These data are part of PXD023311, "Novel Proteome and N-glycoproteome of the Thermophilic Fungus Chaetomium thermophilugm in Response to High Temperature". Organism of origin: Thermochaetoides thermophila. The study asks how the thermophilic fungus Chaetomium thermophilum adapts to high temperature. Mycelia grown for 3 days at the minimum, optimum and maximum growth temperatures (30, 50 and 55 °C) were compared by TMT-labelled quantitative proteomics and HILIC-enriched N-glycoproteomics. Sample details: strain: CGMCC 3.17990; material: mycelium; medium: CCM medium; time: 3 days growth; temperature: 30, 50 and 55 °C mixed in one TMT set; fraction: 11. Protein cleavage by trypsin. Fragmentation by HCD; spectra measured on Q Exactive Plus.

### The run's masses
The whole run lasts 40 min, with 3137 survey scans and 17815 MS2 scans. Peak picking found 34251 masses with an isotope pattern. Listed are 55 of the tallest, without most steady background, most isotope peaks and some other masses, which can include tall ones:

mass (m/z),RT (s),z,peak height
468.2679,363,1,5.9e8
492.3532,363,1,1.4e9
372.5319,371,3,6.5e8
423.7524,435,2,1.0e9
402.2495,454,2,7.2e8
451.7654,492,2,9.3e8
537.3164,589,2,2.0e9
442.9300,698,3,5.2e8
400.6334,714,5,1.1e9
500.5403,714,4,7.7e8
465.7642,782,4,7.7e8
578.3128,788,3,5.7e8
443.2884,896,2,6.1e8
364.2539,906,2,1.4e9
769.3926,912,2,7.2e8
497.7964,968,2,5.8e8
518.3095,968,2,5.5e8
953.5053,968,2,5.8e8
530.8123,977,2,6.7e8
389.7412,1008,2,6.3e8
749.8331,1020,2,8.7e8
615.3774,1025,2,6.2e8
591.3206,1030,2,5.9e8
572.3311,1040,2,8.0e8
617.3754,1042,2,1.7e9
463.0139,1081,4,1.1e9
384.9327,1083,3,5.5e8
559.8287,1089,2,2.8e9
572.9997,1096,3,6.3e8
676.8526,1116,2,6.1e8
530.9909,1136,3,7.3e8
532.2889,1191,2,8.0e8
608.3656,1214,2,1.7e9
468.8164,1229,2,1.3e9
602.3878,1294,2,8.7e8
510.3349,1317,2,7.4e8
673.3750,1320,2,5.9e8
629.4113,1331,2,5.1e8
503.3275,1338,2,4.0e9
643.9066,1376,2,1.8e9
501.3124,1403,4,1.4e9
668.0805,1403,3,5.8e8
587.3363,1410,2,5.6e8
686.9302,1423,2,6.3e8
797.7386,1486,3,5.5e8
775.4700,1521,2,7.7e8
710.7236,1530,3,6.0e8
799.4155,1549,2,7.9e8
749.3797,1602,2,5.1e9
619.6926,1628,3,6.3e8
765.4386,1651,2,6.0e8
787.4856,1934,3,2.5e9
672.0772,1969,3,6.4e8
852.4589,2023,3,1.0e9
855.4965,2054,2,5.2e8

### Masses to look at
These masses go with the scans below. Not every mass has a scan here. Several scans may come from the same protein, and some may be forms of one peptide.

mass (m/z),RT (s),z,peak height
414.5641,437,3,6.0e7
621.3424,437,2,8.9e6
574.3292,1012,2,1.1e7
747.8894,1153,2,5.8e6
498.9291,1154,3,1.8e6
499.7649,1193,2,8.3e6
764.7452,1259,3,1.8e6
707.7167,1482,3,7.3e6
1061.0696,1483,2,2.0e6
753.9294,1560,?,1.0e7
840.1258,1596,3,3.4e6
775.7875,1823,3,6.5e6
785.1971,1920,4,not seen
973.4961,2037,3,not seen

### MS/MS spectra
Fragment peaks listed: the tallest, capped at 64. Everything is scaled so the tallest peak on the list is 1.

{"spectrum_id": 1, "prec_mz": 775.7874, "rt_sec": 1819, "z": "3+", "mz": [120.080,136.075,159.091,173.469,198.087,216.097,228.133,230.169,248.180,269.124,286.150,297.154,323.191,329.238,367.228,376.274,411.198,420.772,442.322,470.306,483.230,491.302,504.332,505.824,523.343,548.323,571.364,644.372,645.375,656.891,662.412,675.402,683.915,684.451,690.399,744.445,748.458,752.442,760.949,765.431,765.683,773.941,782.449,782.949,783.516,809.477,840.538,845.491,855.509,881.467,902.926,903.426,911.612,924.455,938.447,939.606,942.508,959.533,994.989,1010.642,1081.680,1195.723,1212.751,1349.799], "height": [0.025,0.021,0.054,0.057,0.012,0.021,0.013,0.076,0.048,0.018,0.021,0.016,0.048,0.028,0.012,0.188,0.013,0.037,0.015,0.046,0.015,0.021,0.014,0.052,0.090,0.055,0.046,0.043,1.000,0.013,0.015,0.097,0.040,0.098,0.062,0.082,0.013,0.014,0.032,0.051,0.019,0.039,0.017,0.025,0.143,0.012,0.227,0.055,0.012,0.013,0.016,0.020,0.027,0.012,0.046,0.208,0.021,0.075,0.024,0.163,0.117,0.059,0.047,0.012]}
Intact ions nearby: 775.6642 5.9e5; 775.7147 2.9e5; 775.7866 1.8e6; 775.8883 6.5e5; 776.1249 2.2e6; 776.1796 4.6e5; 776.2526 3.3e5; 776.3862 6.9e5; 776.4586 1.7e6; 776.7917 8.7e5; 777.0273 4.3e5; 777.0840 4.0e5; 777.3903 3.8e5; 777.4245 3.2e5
First choice: unidentified

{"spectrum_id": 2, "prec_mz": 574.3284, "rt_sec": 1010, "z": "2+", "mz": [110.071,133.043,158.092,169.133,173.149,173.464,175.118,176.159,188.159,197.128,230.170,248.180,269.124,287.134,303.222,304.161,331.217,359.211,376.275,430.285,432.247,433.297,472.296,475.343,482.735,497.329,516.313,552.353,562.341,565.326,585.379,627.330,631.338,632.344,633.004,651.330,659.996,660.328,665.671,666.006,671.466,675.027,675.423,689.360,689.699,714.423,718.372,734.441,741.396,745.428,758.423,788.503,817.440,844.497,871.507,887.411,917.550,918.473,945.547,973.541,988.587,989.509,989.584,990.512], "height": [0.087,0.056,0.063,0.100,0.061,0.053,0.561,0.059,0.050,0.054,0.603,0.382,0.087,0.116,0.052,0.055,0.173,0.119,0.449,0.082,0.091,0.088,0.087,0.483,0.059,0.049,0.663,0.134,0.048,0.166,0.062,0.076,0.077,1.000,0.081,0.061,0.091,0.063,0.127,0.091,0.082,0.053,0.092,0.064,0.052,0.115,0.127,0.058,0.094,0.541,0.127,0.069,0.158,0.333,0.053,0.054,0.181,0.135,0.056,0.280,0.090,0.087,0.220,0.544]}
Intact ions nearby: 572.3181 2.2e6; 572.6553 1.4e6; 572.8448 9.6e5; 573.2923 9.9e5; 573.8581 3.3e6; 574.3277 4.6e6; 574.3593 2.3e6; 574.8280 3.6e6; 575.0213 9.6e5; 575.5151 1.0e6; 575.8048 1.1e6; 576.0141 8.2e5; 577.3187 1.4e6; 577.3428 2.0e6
First choice: (+229.16)-TVSDLVER
Probability correct: 99%
From: Grh/CP2 DB domain-containing protein (CTHT_0017400, G0S2J0, Chaetomium thermophilum)
Peak labels: y1 at 175.118, y2 at 304.161, y4 at 516.313, y5 at 631.338, y6 at 718.372, y7 at 817.440, b1 at 331.217, b2 at 430.285, b4 at 632.344, b5 at 745.428, b6 at 844.497, b7 at 973.541, y1-NH3 at 158.092, y2-NH3 at 287.134, a1 at 303.222, a7 at 945.547, p-H2O++ at 565.326, whole tag at 230.170

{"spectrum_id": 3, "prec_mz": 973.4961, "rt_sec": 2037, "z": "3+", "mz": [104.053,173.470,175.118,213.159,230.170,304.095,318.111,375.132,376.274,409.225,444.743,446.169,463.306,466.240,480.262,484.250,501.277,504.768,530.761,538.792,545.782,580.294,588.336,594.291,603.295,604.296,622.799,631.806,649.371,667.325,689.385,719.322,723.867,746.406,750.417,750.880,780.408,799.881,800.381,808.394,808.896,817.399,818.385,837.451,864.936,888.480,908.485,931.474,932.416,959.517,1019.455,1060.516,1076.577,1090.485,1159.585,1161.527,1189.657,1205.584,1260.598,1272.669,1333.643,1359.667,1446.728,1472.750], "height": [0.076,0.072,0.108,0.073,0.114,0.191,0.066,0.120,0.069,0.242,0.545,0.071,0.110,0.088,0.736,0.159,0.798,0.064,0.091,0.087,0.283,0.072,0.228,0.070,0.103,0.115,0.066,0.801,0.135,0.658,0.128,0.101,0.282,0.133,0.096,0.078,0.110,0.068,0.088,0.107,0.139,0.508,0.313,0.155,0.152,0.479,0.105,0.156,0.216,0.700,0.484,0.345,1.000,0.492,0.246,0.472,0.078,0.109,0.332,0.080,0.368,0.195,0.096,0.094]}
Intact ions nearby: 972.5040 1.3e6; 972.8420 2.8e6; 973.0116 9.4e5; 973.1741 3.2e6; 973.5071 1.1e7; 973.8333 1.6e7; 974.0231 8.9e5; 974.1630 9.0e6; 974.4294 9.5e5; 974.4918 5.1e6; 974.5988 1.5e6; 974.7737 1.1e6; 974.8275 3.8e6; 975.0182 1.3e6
First choice: (+229.16)-NMITGAAAMDGAIIVVAASDGQMPQTR
Probability correct: 99%
From: Elongation factor Tu (CTHT_0065730, G0SGB5, Chaetomium thermophilum)
Peak labels: y1 at 175.118, y4 at 501.277, y7 at 817.399, y8 at 932.416, y9 at 1019.455, y10 at 1090.485, y11 at 1161.527, y12 at 1260.598, y13 at 1359.667, y14 at 1472.750, b3 at 588.336, b4 at 689.385, b5 at 746.406, b7 at 888.480, b8 at 959.517, b10 at 1205.584, b12 at 1333.643, b13 at 1446.728, y4-NH3 at 484.250, int IV at 213.159, int MDG at 304.095, int AMD at 318.111, int AMDG at 375.132, imm M at 104.053, whole tag at 230.170

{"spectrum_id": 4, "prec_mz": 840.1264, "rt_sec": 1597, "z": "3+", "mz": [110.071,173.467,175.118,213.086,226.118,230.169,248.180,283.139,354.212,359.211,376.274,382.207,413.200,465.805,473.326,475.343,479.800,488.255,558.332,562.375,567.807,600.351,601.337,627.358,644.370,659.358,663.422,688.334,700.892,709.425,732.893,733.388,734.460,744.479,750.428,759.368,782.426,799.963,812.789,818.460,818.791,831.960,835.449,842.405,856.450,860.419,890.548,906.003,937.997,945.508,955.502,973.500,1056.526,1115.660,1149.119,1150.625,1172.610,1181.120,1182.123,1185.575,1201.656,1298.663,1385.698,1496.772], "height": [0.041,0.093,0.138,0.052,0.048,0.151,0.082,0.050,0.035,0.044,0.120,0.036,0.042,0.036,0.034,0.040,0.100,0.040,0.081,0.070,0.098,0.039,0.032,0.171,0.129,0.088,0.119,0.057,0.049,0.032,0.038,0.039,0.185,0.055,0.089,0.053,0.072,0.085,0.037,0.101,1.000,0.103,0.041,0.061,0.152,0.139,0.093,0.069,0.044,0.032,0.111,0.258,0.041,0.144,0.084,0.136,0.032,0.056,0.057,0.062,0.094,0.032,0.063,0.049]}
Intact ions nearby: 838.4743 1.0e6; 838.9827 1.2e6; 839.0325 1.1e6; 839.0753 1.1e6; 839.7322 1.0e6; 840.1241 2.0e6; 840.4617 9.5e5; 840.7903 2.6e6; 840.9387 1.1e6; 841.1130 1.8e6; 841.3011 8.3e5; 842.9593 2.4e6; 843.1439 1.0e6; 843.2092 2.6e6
First choice: (+229.16)-EEIK(+229.16)PM(+15.99)DFVVPDQIIDR
Probability correct: 99%
From: S-methyl-5'-thioadenosine phosphorylase (CTHT_0044080, G0S904, Chaetomium thermophilum)
Peak labels: y1 at 175.118, y5 at 644.370, y7 at 856.450, y10 at 1201.656, b1 at 359.211, b2 at 488.255, b3 at 601.337, b4++ at 479.800, b7++ at 659.358, b8++ at 732.893, b9++ at 782.426, b10++ at 831.960, b12++ at 937.997, y11-H2O at 1298.663, y13-CH4SO at 1496.772, p-CH4SO+++ at 818.791, whole tag at 230.169, b8++ isotope at 733.388

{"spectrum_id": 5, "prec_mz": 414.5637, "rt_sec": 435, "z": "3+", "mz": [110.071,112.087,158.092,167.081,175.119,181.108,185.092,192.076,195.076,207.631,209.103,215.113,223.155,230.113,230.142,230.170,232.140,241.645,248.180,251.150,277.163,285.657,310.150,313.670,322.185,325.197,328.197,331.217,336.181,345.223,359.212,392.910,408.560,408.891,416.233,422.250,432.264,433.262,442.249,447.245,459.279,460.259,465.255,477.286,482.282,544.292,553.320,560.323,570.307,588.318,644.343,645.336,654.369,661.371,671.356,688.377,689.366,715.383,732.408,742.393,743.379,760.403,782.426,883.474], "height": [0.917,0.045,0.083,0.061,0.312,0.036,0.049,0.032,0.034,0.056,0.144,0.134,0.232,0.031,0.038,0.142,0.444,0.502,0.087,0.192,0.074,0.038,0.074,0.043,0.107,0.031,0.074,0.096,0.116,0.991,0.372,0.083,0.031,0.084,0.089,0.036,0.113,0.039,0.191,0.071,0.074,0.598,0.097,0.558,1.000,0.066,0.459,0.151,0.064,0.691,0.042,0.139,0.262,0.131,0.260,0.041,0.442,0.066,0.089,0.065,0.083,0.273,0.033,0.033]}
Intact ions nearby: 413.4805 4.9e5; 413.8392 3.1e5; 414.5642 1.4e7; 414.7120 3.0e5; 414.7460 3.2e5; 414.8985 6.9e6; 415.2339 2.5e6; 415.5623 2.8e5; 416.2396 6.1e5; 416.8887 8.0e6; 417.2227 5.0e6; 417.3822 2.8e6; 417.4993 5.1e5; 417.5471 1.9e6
First choice: (+229.16)-ETQTAHIGR
Probability correct: 99%
From: Uncharacterized protein (CTHT_0053670, G0SBI2, Chaetomium thermophilum)
Peak labels: y1 at 175.119, y2 at 232.140, y3 at 345.223, y4 at 482.282, y4++ at 241.645, y5 at 553.320, y5++ at 277.163, y6 at 654.369, y7 at 782.426, y8 at 883.474, b1 at 359.212, b2 at 460.259, b3 at 588.318, b4 at 689.366, b5 at 760.403, y1-NH3 at 158.092, y2-NH3 at 215.113, y3-NH3 at 328.197, y4-NH3 at 465.255, b3-H2O at 570.307, b4-H2O at 671.356, b5-H2O at 742.393, b5-NH3 at 743.379, a1 at 331.217, a2 at 432.264, a3 at 560.323, a4 at 661.371, a5 at 732.408, p-H2O+++ at 408.560, p-NH3+++ at 408.891, int AH-CO at 181.108, int AH at 209.103, int HI-CO at 223.155, int TQ at 230.113, int HI at 251.150, int TAH at 310.150, int AHI at 322.185, imm H at 110.071, imm R-NH3 at 112.087, whole tag at 230.170

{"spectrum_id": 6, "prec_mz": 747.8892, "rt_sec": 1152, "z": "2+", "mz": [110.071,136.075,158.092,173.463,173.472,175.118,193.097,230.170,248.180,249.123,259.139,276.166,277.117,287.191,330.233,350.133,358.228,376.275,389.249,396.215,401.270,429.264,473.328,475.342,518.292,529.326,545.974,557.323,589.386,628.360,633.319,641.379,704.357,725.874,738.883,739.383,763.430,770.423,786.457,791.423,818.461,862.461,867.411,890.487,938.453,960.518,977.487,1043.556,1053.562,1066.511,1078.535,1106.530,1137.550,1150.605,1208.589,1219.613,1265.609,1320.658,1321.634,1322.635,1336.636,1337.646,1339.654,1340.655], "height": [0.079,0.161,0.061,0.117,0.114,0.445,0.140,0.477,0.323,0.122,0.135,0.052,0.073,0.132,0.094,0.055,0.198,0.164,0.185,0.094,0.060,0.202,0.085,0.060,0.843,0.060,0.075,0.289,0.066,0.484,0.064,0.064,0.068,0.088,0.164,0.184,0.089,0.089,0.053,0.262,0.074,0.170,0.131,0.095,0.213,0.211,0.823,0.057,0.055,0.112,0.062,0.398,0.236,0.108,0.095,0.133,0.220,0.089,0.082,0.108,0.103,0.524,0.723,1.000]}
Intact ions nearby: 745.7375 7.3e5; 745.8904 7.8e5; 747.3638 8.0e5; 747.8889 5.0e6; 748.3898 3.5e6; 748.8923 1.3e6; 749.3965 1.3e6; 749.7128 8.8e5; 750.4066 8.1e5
First choice: (+229.16)-GAAQAYADELTR
Probability correct: 99%
From: Uncharacterized protein (CTHT_0032730, G0S596, Chaetomium thermophilum)
Peak labels: y1 at 175.118, y2 at 276.166, y3 at 389.249, y4 at 518.292, y5 at 633.319, y6 at 704.357, y7 at 867.411, y8 at 938.453, y9 at 1066.511, y10 at 1137.550, y11 at 1208.589, b1 at 287.191, b2 at 358.228, b3 at 429.264, b4 at 557.323, b5 at 628.360, b6 at 791.423, b7 at 862.461, b8 at 977.487, b9 at 1106.530, b10 at 1219.613, b11 at 1320.658, y1-NH3 at 158.092, y2-NH3 at 259.139, a2 at 330.233, a3 at 401.270, a4 at 529.326, a6 at 763.430, a9 at 1078.535, p-H2O++ at 738.883, int YAD at 350.133, imm Y at 136.075, whole tag at 230.170, p-H2O++ isotope at 739.383

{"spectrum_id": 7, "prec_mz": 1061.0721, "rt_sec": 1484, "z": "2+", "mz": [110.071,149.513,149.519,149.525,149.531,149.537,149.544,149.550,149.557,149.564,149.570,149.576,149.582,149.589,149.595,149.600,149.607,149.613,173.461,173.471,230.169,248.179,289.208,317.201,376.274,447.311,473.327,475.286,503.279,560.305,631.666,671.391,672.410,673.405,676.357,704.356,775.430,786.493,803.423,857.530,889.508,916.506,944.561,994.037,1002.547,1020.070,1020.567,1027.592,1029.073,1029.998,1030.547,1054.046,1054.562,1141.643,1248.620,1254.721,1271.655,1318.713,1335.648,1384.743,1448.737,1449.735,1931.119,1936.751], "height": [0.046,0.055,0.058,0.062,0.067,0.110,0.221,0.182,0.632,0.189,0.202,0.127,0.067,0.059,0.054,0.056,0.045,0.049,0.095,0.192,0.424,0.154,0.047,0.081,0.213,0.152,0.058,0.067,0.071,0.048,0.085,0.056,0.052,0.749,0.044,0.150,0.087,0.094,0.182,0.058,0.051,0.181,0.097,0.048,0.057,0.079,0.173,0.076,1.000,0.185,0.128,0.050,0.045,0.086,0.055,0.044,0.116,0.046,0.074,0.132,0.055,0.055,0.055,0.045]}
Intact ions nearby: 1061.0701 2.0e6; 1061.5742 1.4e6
First choice: (+229.16)-SWGGSVINM(+15.99)SALPEAK(+229.16)
Probability correct: 99%
From: S-methyl-5'-thioadenosine phosphorylase (CTHT_0044080, G0S904, Chaetomium thermophilum)
Peak labels: y1 at 376.274, y2 at 447.311, y4 at 673.405, y5 at 786.493, y6 at 857.530, y7 at 944.561, y10 at 1318.713, b1 at 317.201, b2 at 503.279, b3 at 560.305, b5 at 704.356, b6 at 803.423, b7 at 916.506, b8 at 1030.547, b11 at 1335.648, b12 at 1448.737, y8-CH4SO at 1027.592, y9-CH4SO at 1141.643, y10-CH4SO at 1254.721, b11-CH4SO at 1271.655, b12-CH4SO at 1384.743, a1 at 289.208, a2 at 475.286, a5 at 676.357, a6 at 775.430, a8 at 1002.547, p-CH4SO++ at 1029.073, whole tag at 230.169, b12 isotope at 1449.735

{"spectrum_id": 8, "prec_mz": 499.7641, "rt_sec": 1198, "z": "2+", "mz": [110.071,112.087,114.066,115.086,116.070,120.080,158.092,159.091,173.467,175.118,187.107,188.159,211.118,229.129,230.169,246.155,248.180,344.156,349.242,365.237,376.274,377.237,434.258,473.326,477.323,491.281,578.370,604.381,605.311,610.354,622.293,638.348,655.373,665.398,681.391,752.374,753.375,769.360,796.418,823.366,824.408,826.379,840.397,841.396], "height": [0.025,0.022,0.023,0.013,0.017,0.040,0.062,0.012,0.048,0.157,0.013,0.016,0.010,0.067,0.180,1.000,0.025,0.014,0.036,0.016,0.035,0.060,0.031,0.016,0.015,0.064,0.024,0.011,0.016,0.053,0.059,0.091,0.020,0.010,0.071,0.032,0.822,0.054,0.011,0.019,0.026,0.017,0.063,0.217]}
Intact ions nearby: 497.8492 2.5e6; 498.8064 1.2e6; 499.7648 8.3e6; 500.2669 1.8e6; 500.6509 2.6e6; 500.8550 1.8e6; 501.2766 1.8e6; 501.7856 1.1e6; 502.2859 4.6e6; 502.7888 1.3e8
First choice: (+229.16)-FGGFDAR
Probability correct: 99%
From: Grh/CP2 DB domain-containing protein (CTHT_0017400, G0S2J0, Chaetomium thermophilum)
Peak labels: y1 at 175.118, y2 at 246.155, y6 at 622.293, b1 at 377.237, b2 at 434.258, b3 at 491.281, b4 at 638.348, b5 at 753.375, b6 at 824.408, y1-NH3 at 158.092, y2-NH3 at 229.129, y3-NH3 at 344.156, a1 at 349.242, a4 at 610.354, a6 at 796.418, imm R-NH3 at 112.087, imm F at 120.080, whole tag at 230.169

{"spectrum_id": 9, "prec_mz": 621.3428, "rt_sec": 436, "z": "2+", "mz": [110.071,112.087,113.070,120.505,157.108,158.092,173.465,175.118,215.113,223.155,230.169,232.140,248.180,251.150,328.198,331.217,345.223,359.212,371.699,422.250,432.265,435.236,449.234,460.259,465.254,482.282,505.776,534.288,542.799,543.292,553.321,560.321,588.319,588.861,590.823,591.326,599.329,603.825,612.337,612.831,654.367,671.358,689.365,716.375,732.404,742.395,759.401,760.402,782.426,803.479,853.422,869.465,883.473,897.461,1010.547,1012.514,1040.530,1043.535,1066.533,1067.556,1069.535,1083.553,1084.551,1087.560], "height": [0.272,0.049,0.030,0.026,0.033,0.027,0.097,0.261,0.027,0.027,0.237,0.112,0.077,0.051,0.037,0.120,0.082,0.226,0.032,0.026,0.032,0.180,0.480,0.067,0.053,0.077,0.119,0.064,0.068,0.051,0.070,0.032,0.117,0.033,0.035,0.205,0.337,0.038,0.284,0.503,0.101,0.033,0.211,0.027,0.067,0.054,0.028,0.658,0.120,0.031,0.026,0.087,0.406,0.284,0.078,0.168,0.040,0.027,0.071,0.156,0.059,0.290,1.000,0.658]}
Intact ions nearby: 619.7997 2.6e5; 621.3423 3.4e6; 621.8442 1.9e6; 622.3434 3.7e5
Same neutral mass as scan 5, at another charge and at about the same time. Recurring here: scan 5's y1, y2, y3, y4, y5, y6, y7 and y8.
First choice: (+229.16)-ETQTAHIGR
Probability correct: 99%
From: Uncharacterized protein (CTHT_0053670, G0SBI2, Chaetomium thermophilum)
Peak labels: y1 at 175.118, y2 at 232.140, y3 at 345.223, y4 at 482.282, y5 at 553.321, y6 at 654.367, y7 at 782.426, y8 at 883.473, b1 at 359.212, b2 at 460.259, b3 at 588.319, b4 at 689.365, b5 at 760.402, b6 at 897.461, b6++ at 449.234, b7 at 1010.547, b7++ at 505.776, b8 at 1067.556, b8++ at 534.288, y1-H2O at 157.108, y1-NH3 at 158.092, y2-NH3 at 215.113, y3-NH3 at 328.198, y4-NH3 at 465.254, b4-H2O at 671.358, b5-H2O at 742.395, a1 at 331.217, a2 at 432.265, a3 at 560.321, a5 at 732.404, a6 at 869.465, p-H2O++ at 612.337, p-NH3++ at 612.831, int HI-CO at 223.155, int HI at 251.150, imm H at 110.071, imm R-NH3 at 112.087, whole tag at 230.169

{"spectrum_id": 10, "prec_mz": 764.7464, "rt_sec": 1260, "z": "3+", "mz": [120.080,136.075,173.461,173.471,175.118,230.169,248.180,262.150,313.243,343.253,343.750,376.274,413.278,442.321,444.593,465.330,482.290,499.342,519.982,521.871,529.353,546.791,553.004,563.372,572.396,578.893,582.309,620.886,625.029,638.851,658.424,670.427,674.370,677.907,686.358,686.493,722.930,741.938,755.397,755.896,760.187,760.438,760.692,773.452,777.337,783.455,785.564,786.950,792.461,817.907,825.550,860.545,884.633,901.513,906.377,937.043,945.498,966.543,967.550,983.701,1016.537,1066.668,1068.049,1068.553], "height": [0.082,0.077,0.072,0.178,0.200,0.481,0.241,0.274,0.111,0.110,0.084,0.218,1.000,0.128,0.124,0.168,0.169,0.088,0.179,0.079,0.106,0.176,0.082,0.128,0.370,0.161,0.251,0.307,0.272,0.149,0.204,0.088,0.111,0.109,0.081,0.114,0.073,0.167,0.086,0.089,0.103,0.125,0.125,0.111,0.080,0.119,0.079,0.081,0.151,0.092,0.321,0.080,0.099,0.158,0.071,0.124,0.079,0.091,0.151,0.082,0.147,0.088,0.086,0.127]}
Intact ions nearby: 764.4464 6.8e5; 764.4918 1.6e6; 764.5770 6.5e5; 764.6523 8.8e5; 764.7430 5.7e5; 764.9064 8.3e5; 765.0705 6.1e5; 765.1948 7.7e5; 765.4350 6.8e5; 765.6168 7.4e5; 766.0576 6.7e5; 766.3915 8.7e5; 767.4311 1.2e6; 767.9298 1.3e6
First choice: (+229.16)-K(+229.16)SC(+57.02)EEAIAGDN(+0.98)SGLLLR
Probability correct: 85%
From: Elongation factor Tu (CTHT_0065730, G0SGB5, Chaetomium thermophilum)
Peak labels: y1 at 175.118, y6 at 658.424, y7 at 773.452, y9 at 945.498, y10 at 1016.537, b5++ at 546.791, b6++ at 582.309, b7++ at 638.851, b8++ at 674.370, b11++ at 817.907, whole tag at 230.169

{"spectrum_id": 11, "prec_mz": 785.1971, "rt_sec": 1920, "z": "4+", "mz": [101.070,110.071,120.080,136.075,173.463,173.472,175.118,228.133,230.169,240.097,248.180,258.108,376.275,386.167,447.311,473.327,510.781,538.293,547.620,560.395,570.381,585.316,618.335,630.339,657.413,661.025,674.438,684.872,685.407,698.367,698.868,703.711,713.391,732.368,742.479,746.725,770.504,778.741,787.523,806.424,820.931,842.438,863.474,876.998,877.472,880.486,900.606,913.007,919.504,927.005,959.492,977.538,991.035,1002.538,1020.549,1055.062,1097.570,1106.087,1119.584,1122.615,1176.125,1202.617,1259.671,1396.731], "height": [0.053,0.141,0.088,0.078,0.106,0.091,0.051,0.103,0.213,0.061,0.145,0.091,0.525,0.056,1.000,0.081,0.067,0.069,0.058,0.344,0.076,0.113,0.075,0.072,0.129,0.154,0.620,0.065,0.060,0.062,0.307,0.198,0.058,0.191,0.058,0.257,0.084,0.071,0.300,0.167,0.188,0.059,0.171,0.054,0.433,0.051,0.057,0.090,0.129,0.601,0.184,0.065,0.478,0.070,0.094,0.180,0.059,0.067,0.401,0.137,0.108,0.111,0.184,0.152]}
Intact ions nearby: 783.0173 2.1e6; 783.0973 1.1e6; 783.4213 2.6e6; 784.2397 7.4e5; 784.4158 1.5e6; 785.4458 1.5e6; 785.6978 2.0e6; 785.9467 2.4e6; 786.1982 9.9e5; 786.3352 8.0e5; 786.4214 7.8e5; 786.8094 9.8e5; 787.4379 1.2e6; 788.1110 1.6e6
First choice: no confident match

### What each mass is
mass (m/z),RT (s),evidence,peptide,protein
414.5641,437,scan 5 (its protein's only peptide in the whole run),(+229.16)-ETQTAHIGR,Uncharacterized protein (G0SBI2) (rests on one peptide)
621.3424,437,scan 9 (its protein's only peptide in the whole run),(+229.16)-ETQTAHIGR,Uncharacterized protein (G0SBI2) (rests on one peptide)
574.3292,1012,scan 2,(+229.16)-TVSDLVER,Grh/CP2 DB domain-containing protein (G0S2J0)
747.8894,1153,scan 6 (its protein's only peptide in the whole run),(+229.16)-GAAQAYADELTR,Uncharacterized protein (G0S596) (rests on one peptide)
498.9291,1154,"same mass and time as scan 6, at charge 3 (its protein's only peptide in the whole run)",(+229.16)-GAAQAYADELTR,Uncharacterized protein (G0S596) (rests on one peptide)
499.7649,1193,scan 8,(+229.16)-FGGFDAR,Grh/CP2 DB domain-containing protein (G0S2J0)
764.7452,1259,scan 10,(+229.16)-K(+229.16)SC(+57.02)EEAIAGDN(+0.98)SGLLLR,Elongation factor Tu (G0SGB5)
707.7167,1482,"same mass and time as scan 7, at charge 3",(+229.16)-SWGGSVINM(+15.99)SALPEAK(+229.16),S-methyl-5'-thioadenosine phosphorylase (G0S904)
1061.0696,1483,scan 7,(+229.16)-SWGGSVINM(+15.99)SALPEAK(+229.16),S-methyl-5'-thioadenosine phosphorylase (G0S904)
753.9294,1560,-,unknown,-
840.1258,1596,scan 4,(+229.16)-EEIK(+229.16)PM(+15.99)DFVVPDQIIDR,S-methyl-5'-thioadenosine phosphorylase (G0S904)
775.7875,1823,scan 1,unknown,-
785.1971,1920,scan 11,unknown,-
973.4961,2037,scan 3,(+229.16)-NMITGAAAMDGAIIVVAASDGQMPQTR,Elongation factor Tu (G0SGB5)

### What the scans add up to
- Scans 2 and 8: 2 peptides of Grh/CP2 DB domain-containing protein (CTHT_0017400, G0S2J0, Chaetomium thermophilum). These scans cover residues 797-804 and 809-815 of its 918 residues.
- Scans 3 and 10: 2 peptides of Elongation factor Tu (CTHT_0065730, G0SGB5, Chaetomium thermophilum). These scans cover residues 133-159 and 309-325 of its 444 residues.
- Scans 4 and 7: 2 peptides of S-methyl-5'-thioadenosine phosphorylase (CTHT_0044080, G0S904, Chaetomium thermophilum). These scans cover residues 103-119 and 190-205 of its 308 residues.